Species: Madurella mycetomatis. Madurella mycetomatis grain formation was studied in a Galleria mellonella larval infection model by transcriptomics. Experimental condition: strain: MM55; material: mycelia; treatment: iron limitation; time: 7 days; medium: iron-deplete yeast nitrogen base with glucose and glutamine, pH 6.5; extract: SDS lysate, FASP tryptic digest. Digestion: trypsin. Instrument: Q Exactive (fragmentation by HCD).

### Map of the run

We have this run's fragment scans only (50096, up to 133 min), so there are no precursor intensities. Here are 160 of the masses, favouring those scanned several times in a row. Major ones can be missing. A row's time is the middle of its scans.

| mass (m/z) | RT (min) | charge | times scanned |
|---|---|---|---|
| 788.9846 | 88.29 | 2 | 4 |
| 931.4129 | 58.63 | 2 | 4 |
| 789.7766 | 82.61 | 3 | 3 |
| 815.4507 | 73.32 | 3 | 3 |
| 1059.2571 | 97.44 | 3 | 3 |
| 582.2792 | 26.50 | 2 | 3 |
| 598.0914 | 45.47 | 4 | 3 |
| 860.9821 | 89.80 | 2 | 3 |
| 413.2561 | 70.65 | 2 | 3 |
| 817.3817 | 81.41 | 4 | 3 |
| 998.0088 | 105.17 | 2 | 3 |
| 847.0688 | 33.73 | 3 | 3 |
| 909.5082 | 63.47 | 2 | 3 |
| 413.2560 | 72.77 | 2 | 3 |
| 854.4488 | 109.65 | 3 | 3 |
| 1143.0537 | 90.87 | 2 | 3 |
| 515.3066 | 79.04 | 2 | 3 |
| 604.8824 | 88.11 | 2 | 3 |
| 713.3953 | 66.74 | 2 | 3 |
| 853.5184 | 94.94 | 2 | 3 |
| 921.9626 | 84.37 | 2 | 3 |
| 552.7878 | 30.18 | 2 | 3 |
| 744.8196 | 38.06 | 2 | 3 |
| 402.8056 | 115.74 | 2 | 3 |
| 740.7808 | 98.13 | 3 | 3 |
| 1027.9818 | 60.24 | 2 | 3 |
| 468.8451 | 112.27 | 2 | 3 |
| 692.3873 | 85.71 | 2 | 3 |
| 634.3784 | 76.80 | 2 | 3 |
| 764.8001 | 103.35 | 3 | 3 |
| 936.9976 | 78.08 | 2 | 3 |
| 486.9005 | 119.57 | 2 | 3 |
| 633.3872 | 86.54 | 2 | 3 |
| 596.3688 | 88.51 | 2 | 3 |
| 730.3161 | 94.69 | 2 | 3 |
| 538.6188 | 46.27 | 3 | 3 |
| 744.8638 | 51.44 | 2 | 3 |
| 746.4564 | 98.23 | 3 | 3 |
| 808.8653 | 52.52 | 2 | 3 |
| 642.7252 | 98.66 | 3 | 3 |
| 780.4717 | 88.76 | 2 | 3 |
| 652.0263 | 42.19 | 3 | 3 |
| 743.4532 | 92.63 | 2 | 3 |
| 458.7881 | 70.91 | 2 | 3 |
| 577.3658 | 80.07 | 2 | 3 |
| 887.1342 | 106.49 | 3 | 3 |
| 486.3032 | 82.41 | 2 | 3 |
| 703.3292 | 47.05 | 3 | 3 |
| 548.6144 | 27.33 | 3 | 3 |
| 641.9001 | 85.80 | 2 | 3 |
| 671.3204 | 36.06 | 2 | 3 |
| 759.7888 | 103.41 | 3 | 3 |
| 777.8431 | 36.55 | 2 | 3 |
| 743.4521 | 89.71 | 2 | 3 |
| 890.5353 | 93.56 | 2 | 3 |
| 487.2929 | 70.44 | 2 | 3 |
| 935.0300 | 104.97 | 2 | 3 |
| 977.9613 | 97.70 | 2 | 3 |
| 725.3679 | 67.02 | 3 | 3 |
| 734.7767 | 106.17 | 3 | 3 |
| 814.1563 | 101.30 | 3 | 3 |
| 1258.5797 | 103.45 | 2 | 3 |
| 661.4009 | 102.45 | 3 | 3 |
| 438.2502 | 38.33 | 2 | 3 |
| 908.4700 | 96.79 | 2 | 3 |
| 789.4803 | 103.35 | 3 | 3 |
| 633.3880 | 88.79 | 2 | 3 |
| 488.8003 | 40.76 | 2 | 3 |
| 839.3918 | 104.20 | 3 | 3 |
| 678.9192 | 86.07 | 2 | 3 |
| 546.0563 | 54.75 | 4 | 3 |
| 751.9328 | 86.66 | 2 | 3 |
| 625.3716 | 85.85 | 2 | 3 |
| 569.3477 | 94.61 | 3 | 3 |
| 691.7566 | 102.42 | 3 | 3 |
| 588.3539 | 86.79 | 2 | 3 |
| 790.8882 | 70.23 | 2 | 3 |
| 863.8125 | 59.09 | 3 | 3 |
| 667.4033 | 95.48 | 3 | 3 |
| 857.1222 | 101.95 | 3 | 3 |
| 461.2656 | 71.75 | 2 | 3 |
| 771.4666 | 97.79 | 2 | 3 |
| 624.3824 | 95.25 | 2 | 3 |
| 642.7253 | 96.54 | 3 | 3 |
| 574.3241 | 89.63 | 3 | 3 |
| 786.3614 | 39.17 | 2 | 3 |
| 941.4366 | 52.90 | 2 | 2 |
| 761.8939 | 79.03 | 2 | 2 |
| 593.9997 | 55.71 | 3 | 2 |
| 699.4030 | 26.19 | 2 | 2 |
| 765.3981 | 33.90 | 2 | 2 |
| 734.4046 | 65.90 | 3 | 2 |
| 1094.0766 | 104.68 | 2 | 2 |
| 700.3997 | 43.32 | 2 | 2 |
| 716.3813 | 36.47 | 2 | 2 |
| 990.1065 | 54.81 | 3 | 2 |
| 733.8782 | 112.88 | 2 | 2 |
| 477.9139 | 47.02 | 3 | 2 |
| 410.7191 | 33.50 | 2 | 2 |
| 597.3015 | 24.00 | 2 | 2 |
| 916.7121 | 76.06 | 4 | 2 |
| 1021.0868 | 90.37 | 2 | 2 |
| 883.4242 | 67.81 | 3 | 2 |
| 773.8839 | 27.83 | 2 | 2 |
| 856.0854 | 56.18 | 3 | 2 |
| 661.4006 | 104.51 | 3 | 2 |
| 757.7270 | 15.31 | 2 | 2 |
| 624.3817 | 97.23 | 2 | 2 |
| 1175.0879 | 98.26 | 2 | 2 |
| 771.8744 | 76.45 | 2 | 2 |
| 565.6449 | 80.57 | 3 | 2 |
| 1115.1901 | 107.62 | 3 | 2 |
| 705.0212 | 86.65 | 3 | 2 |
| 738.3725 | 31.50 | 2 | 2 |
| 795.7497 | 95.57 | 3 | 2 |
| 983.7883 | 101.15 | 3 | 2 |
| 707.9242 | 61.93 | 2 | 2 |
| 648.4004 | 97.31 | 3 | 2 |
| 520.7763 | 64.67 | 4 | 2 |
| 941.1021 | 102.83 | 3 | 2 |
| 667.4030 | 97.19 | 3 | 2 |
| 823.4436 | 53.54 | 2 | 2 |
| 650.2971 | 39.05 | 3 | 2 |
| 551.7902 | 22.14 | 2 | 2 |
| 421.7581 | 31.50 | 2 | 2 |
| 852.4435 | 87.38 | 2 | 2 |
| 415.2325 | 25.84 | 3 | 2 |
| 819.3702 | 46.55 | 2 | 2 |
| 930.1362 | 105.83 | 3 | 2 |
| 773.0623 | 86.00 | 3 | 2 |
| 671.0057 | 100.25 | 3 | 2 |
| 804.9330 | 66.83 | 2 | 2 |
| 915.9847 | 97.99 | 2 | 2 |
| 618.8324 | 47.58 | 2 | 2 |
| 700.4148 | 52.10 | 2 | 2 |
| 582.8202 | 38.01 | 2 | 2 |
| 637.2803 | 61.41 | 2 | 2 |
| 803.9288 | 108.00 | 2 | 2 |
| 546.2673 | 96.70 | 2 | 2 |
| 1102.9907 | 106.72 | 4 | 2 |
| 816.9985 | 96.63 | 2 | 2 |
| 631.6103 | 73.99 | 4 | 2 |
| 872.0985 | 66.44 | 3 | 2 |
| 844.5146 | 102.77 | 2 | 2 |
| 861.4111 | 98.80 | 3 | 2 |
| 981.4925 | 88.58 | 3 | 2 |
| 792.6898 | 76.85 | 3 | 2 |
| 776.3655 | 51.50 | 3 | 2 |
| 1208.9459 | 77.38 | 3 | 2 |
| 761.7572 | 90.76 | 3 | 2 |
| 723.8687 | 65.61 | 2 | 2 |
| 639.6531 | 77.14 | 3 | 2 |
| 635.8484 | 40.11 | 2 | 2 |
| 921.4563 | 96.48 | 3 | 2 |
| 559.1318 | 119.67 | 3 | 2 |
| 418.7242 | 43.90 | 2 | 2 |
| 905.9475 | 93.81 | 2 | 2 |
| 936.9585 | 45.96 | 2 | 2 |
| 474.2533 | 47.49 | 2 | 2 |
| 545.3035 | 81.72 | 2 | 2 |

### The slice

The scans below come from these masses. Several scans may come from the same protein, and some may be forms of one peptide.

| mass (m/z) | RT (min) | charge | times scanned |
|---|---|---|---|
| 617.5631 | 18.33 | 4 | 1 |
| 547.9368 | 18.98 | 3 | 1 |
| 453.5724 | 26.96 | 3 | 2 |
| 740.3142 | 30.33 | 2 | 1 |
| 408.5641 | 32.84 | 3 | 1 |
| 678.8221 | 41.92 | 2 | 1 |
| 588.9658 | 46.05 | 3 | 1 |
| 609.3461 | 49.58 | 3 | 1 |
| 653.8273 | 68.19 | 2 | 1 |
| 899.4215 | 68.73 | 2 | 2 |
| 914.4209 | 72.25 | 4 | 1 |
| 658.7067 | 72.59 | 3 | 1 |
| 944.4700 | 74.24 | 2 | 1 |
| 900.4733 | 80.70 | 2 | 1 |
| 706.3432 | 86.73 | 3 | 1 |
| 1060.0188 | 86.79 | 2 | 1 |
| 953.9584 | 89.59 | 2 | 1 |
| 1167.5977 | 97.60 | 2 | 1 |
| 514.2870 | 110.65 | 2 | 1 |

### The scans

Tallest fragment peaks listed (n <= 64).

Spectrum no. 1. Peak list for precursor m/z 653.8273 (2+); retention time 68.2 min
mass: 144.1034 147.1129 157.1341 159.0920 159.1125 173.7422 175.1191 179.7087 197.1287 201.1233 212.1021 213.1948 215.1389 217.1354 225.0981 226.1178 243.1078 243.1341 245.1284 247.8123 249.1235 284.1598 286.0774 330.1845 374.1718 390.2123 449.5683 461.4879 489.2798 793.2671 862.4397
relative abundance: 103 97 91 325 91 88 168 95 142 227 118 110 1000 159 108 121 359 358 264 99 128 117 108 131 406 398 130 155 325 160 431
Possible peptides:
#1 EIMAPFEVGWK	near certain, 99%
Source protein: Phenol 2-monooxygenase (MMYC01_205032, A0A175W2Y1)
Annotation:
y1: 147.11
y3: 390.21
y4: 489.28
y7: 862.44
b2: 243.13
b3: 374.17
a2: 215.14
internal IM-CO: 217.14
internal IM: 245.13
imm(W): 159.09

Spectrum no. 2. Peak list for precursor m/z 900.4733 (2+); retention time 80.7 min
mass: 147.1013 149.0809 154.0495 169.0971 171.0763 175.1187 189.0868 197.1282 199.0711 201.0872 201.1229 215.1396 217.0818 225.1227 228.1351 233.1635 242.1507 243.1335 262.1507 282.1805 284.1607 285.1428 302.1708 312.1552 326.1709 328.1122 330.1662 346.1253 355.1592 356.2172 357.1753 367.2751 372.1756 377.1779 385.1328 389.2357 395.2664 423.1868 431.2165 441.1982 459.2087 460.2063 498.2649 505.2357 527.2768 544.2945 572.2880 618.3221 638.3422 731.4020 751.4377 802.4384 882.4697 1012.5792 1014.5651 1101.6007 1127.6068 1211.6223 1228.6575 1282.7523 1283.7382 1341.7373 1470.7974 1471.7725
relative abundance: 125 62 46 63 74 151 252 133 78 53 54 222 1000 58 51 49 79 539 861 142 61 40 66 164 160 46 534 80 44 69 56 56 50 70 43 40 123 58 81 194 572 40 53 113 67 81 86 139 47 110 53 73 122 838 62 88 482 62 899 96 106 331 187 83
Possible peptides:
#1 SEIEITDLPALLQDSR	near certain, 99%
Source protein: Phenol 2-monooxygenase (MMYC01_205032, A0A175W2Y1)
Annotation:
y1: 175.12
y2: 262.15
y3: 377.18
y4: 505.24
y5: 618.32
y6: 731.40
y7: 802.44
y9: 1012.58
y10: 1127.61
y11: 1228.66
y12: 1341.74
b2: 217.08
b3: 330.17
b4: 459.21
b5: 572.29
y8-NH3: 882.47
y11-NH3: 1211.62
b2-H2O: 199.07
b3-H2O: 312.16
b4-H2O: 441.20
a2: 189.09
a3: 302.17
a4: 431.22
a5: 544.29
internal PA: 169.10
internal IT-H2O: 197.13
internal IT: 215.14
internal EI-H2O: 225.12
internal LQ: 242.15
internal EI: 243.13
internal LPA: 282.18
internal DLP: 326.17
internal IEI: 356.22
internal LQD: 357.18
internal EIE: 372.18
internal LPAL: 395.27

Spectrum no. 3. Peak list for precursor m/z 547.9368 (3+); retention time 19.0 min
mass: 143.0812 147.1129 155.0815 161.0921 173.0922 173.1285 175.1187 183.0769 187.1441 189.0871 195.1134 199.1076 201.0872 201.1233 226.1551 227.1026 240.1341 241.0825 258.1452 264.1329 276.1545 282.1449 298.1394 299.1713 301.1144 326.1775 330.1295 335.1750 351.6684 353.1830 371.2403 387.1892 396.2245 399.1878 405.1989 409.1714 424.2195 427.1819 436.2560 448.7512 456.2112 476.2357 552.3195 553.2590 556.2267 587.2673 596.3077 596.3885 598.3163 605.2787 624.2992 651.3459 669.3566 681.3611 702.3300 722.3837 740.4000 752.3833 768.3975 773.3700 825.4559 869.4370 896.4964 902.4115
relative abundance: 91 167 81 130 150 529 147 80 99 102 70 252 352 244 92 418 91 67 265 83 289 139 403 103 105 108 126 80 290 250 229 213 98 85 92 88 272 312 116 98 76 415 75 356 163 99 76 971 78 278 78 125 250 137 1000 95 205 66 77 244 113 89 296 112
Possible peptides:
#1 TSKPPSAAEAPEAEEK	near certain, 99%
Source protein: Oxidoreductase-like domain-containing protein 1 (MMYC01_209651, A0A175VSB1)
Annotation:
y1: 147.11
y2: 276.15
y3: 405.20
y4: 476.24
y5: 605.28
y6: 702.33
y6 2+: 351.67
y7: 773.37
y7 2+: 387.19
y8: 902.41
b2: 189.09
b6: 598.32
b7: 669.36
b8: 740.40
b9: 869.44
y2-H2O: 258.15
y5-H2O: 587.27
b3-H2O: 299.17
b4-H2O: 396.22
b4-NH3 2+: 199.11
b7-H2O: 651.35
b7-H2O 2+: 326.18
b8-H2O: 722.38
a2: 161.09
internal AA: 143.08
internal AE-CO: 173.09
internal AE-H2O: 183.08
internal PP: 195.11
internal AE: 201.09
internal KP: 226.16
internal PE: 227.10
internal PPS-H2O: 264.13
internal PPS: 282.14
internal EAP: 298.14
internal EAE: 330.13
internal PPSA: 353.18
internal PPSAA: 424.22
internal EAPE: 427.18
internal PSAAE: 456.21
internal PPSAAE: 553.26
internal PEAEE: 556.23

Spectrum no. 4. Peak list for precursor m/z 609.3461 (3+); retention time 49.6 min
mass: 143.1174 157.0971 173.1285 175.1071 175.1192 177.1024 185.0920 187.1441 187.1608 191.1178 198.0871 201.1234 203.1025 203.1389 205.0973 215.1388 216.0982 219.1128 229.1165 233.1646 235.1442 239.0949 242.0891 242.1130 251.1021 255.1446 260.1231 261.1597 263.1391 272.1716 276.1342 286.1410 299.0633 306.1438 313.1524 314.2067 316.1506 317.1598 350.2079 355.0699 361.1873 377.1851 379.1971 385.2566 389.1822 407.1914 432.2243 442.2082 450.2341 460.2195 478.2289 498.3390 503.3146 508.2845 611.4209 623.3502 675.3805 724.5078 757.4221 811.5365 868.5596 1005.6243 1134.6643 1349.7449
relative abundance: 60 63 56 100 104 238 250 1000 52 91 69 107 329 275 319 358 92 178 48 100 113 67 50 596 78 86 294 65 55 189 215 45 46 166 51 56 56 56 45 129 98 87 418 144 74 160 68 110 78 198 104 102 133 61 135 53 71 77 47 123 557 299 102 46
Possible peptides:
#1 TLVYSQEHGSILIIPR	near certain, 99%
Source protein: Phenol 2-monooxygenase (MMYC01_205032, A0A175W2Y1)
Annotation:
y1: 175.12
y2: 272.17
y3: 385.26
y4: 498.34
y5: 611.42
y6: 724.51
y7: 811.54
y8: 868.56
y9: 1005.62
y9 2+: 503.31
y10: 1134.66
y12: 1349.74
y12 2+: 675.38
b2: 215.14
b3: 314.21
y2-NH3: 255.14
y11-NH3 2+: 623.35
a2: 187.14
internal VYSQ: 478.23

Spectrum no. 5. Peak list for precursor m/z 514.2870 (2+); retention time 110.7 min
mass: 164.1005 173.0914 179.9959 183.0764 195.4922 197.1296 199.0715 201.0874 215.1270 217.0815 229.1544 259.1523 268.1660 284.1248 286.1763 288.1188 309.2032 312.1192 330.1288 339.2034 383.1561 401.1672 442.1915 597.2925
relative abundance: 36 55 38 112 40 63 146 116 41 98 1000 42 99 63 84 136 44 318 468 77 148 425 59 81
Possible peptides: not identified

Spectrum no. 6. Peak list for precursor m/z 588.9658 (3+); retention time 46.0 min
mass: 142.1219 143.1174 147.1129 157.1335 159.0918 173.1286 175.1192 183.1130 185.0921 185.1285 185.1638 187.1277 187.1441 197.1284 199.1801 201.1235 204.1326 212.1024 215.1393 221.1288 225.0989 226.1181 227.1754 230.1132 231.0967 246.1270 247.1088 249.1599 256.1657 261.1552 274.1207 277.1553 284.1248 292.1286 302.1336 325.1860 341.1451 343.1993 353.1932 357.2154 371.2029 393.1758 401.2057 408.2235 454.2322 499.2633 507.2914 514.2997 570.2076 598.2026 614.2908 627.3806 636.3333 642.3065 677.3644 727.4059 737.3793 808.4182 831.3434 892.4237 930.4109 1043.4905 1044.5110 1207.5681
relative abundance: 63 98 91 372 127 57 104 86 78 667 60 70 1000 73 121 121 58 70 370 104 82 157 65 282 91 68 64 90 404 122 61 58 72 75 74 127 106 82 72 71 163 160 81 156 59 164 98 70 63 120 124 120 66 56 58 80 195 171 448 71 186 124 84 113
Possible peptides:
#1 TLITQYLVGC[+57.0215]DGAHSK isolated at M+2	near certain, 99%
Source protein: Phenol 2-monooxygenase (MMYC01_205032, A0A175W2Y1)
Annotation:
y1: 147.11
y3: 371.20
y5: 499.26
y6: 614.29
y8: 831.34
y9: 930.41
y10: 1043.49
b2: 215.14
y3-H2O: 353.19
b2-H2O: 197.13
a2: 187.14
internal ITQ-H2O: 325.19
internal ITQ: 343.20
internal TQY: 393.18

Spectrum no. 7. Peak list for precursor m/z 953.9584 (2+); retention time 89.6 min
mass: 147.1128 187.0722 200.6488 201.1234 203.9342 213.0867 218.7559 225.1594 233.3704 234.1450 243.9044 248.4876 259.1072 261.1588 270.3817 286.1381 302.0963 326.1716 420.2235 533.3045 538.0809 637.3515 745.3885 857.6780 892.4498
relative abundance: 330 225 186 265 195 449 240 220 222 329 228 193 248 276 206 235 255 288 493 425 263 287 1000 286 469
Possible peptides:
#1 GVLDGELDTDFPDIWSK	very likely, 90%
Source protein: Phenol 2-monooxygenase (MMYC01_205032, A0A175W2Y1)
Annotation:
y1: 147.11
y2: 234.15
y3: 420.22
y4: 533.30
y6: 745.39
y7: 892.45
internal LDG: 286.14
internal DGE: 302.10
internal PDI: 326.17

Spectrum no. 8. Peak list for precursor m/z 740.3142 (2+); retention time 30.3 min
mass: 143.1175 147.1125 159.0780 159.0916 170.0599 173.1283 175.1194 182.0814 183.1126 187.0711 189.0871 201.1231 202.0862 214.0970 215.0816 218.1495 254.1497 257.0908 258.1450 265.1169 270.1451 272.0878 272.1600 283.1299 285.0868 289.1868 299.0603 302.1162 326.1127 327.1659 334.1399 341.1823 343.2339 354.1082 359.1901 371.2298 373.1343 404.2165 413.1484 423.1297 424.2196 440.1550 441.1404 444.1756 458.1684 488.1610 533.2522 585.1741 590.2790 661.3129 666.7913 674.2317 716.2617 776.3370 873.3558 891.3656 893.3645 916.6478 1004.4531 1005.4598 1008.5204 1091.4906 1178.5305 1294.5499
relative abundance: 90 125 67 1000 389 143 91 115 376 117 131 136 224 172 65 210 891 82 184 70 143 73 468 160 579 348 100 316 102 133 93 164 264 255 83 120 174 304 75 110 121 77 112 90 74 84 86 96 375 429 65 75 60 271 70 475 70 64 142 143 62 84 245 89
Possible peptides:
#1 WDSSIDDAGEDAAK	near certain, 99%
Source protein: Phenol 2-monooxygenase (MMYC01_205032, A0A175W2Y1)
Annotation:
y1: 147.11
y2: 218.15
y3: 289.19
y4: 404.22
y5: 533.25
y6: 590.28
y7: 661.31
y8: 776.34
y9: 891.37
y10: 1004.45
y11: 1091.49
y12: 1178.53
b2: 302.12
y2-NH3: 201.12
y3-NH3: 272.16
y9-H2O: 873.36
b4-H2O: 458.17
internal DA-CO: 159.08
internal DA: 187.07
internal DAGE: 373.13
imm(W): 159.09
y10 isotope: 1005.46

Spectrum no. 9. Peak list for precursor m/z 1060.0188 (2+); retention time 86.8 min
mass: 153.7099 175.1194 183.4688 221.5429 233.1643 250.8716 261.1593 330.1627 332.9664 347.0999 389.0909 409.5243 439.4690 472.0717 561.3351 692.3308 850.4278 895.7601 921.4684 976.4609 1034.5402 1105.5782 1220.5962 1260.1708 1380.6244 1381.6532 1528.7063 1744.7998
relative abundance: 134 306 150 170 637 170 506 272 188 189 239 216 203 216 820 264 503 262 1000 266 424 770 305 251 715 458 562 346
Possible peptides:
#1 IFLDTFC[+57.0215]DAIASSDSLVSR isolated at M+2	near certain, 99%
Source protein: Phenol 2-monooxygenase (MMYC01_205032, A0A175W2Y1)
Annotation:
y1: 175.12
y5: 561.34
y8: 850.43
y9: 921.47
y10: 1034.54
y11: 1105.58
y12: 1220.60
y13: 1380.62
b2: 261.16
a2: 233.16
internal LDT: 330.16
internal C[+57.0215]DA: 347.10

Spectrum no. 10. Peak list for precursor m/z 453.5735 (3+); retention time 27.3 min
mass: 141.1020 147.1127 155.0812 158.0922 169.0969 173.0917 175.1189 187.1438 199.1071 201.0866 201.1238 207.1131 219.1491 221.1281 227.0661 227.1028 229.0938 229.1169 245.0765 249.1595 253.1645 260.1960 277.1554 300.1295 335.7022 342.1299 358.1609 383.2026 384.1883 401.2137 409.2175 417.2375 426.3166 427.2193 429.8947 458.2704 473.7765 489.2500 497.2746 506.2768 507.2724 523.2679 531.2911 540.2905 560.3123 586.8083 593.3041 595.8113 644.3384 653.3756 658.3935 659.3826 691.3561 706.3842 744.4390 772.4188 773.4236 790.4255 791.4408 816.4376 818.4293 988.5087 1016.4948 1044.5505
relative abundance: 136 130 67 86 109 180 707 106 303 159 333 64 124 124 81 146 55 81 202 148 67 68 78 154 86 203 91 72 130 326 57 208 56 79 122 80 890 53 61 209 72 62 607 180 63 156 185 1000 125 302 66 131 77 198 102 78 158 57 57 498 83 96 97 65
Possible peptides:
#1 APEDIYLRPER	near certain, 99%
Source protein: Phenol 2-monooxygenase (MMYC01_205032, A0A175W2Y1)
Annotation:
y1: 175.12
y3: 401.21
y5 2+: 335.70
y6 2+: 417.24
y7 2+: 473.78
y8 2+: 531.29
y9 2+: 595.81
y10 2+: 644.34
y10 3+: 429.89
b2: 169.10
y1-NH3: 158.09
y3-H2O: 383.20
y3-NH3: 384.19
y4-NH3: 540.29
y5-NH3: 653.38
y6-NH3: 816.44
y8-NH3: 1044.55
y9-H2O 2+: 586.81
a2: 141.10
internal PE-CO: 199.11
internal DI-CO: 201.12
internal ED-H2O: 227.07
internal PE: 227.10
internal DI: 229.12
internal ED: 245.08
internal IY-CO: 249.16
internal IY: 277.16
internal PED: 342.13
internal EDI: 358.16

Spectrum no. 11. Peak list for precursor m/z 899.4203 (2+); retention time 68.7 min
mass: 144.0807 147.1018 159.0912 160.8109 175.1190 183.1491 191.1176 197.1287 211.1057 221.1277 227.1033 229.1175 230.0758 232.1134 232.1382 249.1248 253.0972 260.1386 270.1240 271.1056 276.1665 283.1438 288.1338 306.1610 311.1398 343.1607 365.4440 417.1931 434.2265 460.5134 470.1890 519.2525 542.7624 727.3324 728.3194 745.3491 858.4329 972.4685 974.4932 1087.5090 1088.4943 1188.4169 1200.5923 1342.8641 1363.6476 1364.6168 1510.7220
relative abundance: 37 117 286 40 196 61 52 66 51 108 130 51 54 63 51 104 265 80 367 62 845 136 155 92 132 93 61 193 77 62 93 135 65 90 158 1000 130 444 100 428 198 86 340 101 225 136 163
Possible peptides:
#1 WTFYLDNIPEQDTR	very likely, 90%
Source protein: Phenol 2-monooxygenase (MMYC01_205032, A0A175W2Y1)
Annotation:
y1: 175.12
y2: 276.17
y4: 519.25
y6: 745.35
y7: 858.43
y8: 972.47
y9: 1087.51
y10: 1200.59
y11: 1363.65
y12: 1510.72
b2: 288.13
y6-H2O: 727.33
y6-NH3: 728.32
b2-H2O: 270.12
b3-H2O: 417.19
a2: 260.14
internal TF-CO: 221.13
internal PE: 227.10
internal LD: 229.12
internal DN: 230.08
internal TF: 249.12
internal FY-CO: 283.14
internal FY: 311.14
internal LDN: 343.16
internal PEQD: 470.19
imm(W): 159.09

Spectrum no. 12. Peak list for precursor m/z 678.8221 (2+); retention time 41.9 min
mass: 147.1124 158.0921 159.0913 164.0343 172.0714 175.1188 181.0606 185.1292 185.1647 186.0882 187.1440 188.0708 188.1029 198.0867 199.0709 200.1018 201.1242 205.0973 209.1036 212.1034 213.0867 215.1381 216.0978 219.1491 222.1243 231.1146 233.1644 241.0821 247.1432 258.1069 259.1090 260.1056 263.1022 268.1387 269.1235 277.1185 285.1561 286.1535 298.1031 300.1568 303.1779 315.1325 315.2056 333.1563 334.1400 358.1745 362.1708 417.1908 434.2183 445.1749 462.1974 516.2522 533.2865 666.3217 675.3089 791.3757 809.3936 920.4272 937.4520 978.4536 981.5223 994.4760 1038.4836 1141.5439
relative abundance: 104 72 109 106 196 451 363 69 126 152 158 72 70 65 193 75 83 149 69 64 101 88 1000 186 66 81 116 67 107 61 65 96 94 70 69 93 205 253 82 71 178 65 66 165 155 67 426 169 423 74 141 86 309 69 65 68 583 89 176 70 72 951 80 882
Possible peptides:
#1 SQFGQEFVMQR	near certain, 99%
Source protein: Phenol 2-monooxygenase (MMYC01_205032, A0A175W2Y1)
Annotation:
y1: 175.12
y2: 303.18
y3: 434.22
y4: 533.29
y6: 809.39
y7: 937.45
y8: 994.48
y9: 1141.54
b2: 216.10
y1-NH3: 158.09
y2-NH3: 286.15
y3-NH3: 417.19
y7-NH3: 920.43
b2-H2O: 198.09
b2-NH3: 199.07
a2: 188.10
internal GQ: 186.09
internal FG: 205.10
internal FV-CO: 219.15
internal VM: 231.11
internal FV: 247.14
internal QE: 258.11
internal EF-H2O: 259.11
internal MQ: 260.11
internal EF: 277.12
internal GQE: 315.13
internal QFG: 333.16
internal FGQE: 462.20

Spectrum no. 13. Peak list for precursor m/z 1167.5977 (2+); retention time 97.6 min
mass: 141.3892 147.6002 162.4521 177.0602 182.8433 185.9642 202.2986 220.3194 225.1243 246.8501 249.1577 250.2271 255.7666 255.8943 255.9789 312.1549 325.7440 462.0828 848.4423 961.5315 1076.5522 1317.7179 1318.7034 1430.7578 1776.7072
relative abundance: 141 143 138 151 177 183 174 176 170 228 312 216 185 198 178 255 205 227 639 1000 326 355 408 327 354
Possible peptides:
#1 YLDSNPVDIQLDIPMLGQFR	very likely, 90%
Source protein: Phenol 2-monooxygenase (MMYC01_205032, A0A175W2Y1)
Annotation:
y7: 848.44
y8: 961.53
y9: 1076.55
y11: 1317.72
y12: 1430.76
a2: 249.16
internal PVD: 312.15

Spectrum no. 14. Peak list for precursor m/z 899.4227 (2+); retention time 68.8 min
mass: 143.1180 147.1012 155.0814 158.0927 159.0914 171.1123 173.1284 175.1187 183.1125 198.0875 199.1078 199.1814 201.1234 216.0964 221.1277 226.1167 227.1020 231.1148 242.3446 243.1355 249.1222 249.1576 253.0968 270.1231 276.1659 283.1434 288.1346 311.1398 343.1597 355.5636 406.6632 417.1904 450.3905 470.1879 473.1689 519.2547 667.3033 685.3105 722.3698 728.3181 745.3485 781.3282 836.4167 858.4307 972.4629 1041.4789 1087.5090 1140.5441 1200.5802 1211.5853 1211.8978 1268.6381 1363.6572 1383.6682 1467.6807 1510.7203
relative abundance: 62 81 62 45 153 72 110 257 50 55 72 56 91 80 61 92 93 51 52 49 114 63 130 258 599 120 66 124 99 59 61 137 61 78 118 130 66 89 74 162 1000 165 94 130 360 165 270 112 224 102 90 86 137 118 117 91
The same precursor as scan 11 and at about the same time. Shared peaks include scan 11's y4, y6, y7, y8, y9, y10, y11 and y12.
Possible peptides:
#1 WTFYLDNIPEQDTR	near certain, 99%
Source protein: Phenol 2-monooxygenase (MMYC01_205032, A0A175W2Y1)
Annotation:
y1: 175.12
y2: 276.17
y4: 519.25
y6: 745.35
y7: 858.43
y8: 972.46
y9: 1087.51
y10: 1200.58
y11: 1363.66
y12: 1510.72
b2: 288.13
y1-NH3: 158.09
y6-NH3: 728.32
b2-H2O: 270.12
b3-H2O: 417.19
internal PE-CO: 199.11
internal TF-CO: 221.13
internal PE: 227.10
internal TF-H2O: 231.11
internal TF: 249.12
internal FY-CO: 283.14
internal FY: 311.14
internal LDN: 343.16
internal PEQD: 470.19
imm(W): 159.09

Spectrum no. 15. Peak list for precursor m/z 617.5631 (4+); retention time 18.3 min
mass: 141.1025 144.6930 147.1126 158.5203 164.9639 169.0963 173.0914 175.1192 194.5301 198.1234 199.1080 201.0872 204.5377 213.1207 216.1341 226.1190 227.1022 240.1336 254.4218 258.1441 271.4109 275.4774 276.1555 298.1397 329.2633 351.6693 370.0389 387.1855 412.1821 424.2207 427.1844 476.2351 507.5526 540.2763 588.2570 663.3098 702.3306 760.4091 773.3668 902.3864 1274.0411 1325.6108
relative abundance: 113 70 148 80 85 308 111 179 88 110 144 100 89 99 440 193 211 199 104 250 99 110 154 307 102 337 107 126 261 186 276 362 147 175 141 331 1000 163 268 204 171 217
Against scan 3, the neutral mass is about 825.43 Da heavier. The peaks in common include that scan's y1, y2, y4, y6, y6 2+, y7 and y7 2+.
Possible peptides:
#1 ASKPAAGDKTSKPPSAAEAPEAEEK	very likely, 90%
Source protein: Oxidoreductase-like domain-containing protein 1 (MMYC01_209651, A0A175VSB1)
Annotation:
y1: 147.11
y2: 276.16
y4: 476.24
y6: 702.33
y6 2+: 351.67
y7: 773.37
y7 2+: 387.19
y13: 1325.61
y13 2+: 663.31
y2-H2O: 258.14
internal PAA: 240.13
internal EAP: 298.14
internal PAAGD: 412.18
internal PPSAA: 424.22
internal EAPE: 427.18
internal PAAGDK: 540.28

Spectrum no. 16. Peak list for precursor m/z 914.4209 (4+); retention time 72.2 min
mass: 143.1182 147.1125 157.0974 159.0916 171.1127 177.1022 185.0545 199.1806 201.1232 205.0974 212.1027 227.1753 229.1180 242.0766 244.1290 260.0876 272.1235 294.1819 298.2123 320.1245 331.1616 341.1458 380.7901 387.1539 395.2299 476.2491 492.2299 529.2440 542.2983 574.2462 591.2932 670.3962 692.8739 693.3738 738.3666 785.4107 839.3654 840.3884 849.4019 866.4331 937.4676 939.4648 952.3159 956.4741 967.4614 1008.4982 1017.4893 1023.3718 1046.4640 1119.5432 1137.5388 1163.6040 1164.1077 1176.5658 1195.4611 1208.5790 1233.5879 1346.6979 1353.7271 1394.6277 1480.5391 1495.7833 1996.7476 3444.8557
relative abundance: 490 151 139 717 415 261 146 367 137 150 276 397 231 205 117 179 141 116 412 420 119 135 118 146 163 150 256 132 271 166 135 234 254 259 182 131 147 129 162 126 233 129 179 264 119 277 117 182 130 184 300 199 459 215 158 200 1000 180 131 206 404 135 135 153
Possible peptides:
#1 GLLDSGVGVDDAAGPHDEEGDDWLGGYGNDKFTFK isolated at M+1	very likely, 90%
Source protein: Signal recognition particle receptor subunit beta (MMYC01_203199, A0A175VWH6)
Annotation:
y1: 147.11
y2: 294.18
y3: 395.23
y4: 542.30
y5: 670.40
y6: 785.41
y8: 956.47
y9: 1119.54
y10: 1176.57
y11: 1233.59
y12: 1346.70
b2: 171.11
y8-NH3: 939.46
a2: 143.12
internal DSG-H2O: 242.08
internal SGV: 244.13
internal DSG: 260.09
internal GVD: 272.12
internal GVDD: 387.15
imm(W): 159.09

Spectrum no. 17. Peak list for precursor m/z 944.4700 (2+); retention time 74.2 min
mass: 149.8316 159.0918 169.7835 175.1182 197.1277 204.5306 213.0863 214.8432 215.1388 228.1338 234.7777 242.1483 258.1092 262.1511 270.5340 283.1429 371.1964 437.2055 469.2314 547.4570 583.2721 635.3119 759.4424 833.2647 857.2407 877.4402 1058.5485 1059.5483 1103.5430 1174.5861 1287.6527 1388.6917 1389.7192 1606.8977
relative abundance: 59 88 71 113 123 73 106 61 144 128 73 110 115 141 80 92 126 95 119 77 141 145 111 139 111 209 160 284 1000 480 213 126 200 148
Possible peptides:
#1 ELQETLAPELEMIESR	near certain, 99%
Source protein: Protein hob1 (MMYC01_200599, A0A175VRM9)
Annotation:
y1: 175.12
y2: 262.15
y5: 635.31
y7: 877.44
y9: 1103.54
y10: 1174.59
y11: 1287.65
y12: 1388.69
b3: 371.20
b5-H2O: 583.27
a2: 215.14
internal LQ: 242.15
internal QE: 258.11

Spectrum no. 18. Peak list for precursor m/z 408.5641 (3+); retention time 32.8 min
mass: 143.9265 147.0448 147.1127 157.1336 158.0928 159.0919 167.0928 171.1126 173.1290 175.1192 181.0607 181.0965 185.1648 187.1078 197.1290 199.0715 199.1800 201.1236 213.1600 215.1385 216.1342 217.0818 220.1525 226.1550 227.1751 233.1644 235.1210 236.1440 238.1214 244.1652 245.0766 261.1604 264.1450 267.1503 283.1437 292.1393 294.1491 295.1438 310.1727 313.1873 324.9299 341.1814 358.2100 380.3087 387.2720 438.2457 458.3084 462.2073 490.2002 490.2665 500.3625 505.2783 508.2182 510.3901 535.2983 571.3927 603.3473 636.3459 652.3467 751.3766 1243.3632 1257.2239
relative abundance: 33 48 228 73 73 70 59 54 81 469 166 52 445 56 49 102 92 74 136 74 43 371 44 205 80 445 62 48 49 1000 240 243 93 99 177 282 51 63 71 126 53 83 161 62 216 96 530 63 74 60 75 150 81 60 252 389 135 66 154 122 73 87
Possible peptides:
#1 FLLVDTPGHPK	near certain, 99%
Source protein: Signal recognition particle receptor subunit beta (MMYC01_203199, A0A175VWH6)
Annotation:
y1: 147.11
y2: 244.17
y4: 438.25
y5: 535.30
y6: 636.35
y7: 751.38
b2: 261.16
y2-H2O: 226.16
a2: 233.16
internal PGH: 292.14

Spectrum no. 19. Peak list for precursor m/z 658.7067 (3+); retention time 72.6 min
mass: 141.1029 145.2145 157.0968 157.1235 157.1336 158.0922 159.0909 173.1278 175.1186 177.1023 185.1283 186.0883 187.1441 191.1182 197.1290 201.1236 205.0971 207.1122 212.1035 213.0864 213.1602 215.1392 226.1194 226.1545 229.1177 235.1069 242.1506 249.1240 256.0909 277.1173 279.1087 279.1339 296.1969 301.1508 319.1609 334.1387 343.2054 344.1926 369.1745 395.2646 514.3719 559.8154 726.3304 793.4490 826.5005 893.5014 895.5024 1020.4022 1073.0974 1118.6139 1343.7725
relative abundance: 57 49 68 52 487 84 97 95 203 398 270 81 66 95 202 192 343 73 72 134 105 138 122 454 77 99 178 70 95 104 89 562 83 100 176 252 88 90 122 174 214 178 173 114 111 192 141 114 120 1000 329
Possible peptides:
#1 ALGFELPKPQTYDLLIR	near certain, 99%
Source protein: Calmodulin (MMYC01_209247, A0A175VQ00)
Annotation:
y1: 175.12
y4: 514.37
y7: 893.50
y9: 1118.61
y9 2+: 559.82
y11: 1343.77
y13 2+: 793.45
y15 2+: 895.50
b2: 185.13
b3: 242.15
y1-NH3: 158.09
a2: 157.13
internal GFE: 334.14

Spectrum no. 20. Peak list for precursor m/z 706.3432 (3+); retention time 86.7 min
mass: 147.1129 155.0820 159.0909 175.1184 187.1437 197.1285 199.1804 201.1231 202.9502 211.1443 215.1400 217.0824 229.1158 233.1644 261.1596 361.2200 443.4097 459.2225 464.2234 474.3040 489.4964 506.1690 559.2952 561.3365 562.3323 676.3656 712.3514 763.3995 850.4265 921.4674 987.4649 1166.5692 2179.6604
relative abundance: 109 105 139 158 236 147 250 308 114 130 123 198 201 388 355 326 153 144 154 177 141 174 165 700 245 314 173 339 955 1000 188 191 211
Possible peptides:
#1 IFLDTFC[+57.0215]DAIASSDSLVSR	near certain, 99%
Source protein: Phenol 2-monooxygenase (MMYC01_205032, A0A175W2Y1)
Annotation:
y1: 175.12
y3: 361.22
y4: 474.30
y5: 561.34
y6: 676.37
y7: 763.40
y8: 850.43
y9: 921.47
b2: 261.16
a2: 233.16
internal SL: 201.12
internal DT: 217.08

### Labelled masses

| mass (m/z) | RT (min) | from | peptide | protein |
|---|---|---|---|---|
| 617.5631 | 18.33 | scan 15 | ASKPAAGDKTSKPPSAAEAPEAEEK | Oxidoreductase-like domain-containing protein 1 (A0A175VSB1) |
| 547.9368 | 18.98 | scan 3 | TSKPPSAAEAPEAEEK | Oxidoreductase-like domain-containing protein 1 (A0A175VSB1) |
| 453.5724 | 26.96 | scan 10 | APEDIYLRPER | Phenol 2-monooxygenase (A0A175W2Y1) |
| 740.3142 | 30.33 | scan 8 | WDSSIDDAGEDAAK | Phenol 2-monooxygenase (A0A175W2Y1) |
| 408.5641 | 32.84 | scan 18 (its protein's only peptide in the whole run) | FLLVDTPGHPK | Signal recognition particle receptor subunit beta (A0A175VWH6) (rests on one peptide) |
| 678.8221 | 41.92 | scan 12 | SQFGQEFVMQR | Phenol 2-monooxygenase (A0A175W2Y1) |
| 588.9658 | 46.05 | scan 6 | TLITQYLVGC[+57.0215]DGAHSK isolated at M+2 | Phenol 2-monooxygenase (A0A175W2Y1) |
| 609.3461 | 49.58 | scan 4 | TLVYSQEHGSILIIPR | Phenol 2-monooxygenase (A0A175W2Y1) |
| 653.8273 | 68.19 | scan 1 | EIMAPFEVGWK | Phenol 2-monooxygenase (A0A175W2Y1) |
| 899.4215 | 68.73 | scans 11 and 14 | WTFYLDNIPEQDTR | Phenol 2-monooxygenase (A0A175W2Y1) |
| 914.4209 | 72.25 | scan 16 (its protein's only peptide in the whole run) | GLLDSGVGVDDAAGPHDEEGDDWLGGYGNDKFTFK isolated at M+1 | Signal recognition particle receptor subunit beta (A0A175VWH6) (rests on one peptide) |
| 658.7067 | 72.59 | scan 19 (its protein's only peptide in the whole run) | ALGFELPKPQTYDLLIR | Calmodulin (A0A175VQ00) (rests on one peptide) |
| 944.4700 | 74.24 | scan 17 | ELQETLAPELEMIESR | Protein hob1 (A0A175VRM9) |
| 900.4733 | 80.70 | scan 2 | SEIEITDLPALLQDSR | Phenol 2-monooxygenase (A0A175W2Y1) |
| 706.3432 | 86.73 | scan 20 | IFLDTFC[+57.0215]DAIASSDSLVSR | Phenol 2-monooxygenase (A0A175W2Y1) |
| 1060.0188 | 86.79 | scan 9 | IFLDTFC[+57.0215]DAIASSDSLVSR isolated at M+2 | Phenol 2-monooxygenase (A0A175W2Y1) |
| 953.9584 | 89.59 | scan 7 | GVLDGELDTDFPDIWSK | Phenol 2-monooxygenase (A0A175W2Y1) |
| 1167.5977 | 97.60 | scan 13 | YLDSNPVDIQLDIPMLGQFR | Phenol 2-monooxygenase (A0A175W2Y1) |
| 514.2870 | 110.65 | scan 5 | unknown | - |

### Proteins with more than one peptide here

- Scans 1, 2, 4, 6, 7, 8, 9, 10, 11, 12, 13, 14 and 20: 11 peptides of Phenol 2-monooxygenase (MMYC01_205032, A0A175W2Y1). These scans cover residues 162-177, 197-229, 249-259, 262-272, 425-444, 457-475, 492-502, 521-550 and 584-597 of its 613 residues.
- Scans 3 and 15: 2 peptides of Oxidoreductase-like domain-containing protein 1 (MMYC01_209651, A0A175VSB1). These scans cover residues 99-123 of its 366 residues.
- Scans 16 and 18: 2 peptides of Signal recognition particle receptor subunit beta (MMYC01_203199, A0A175VWH6). These scans cover residues 137-147 and 277-311 of its 345 residues.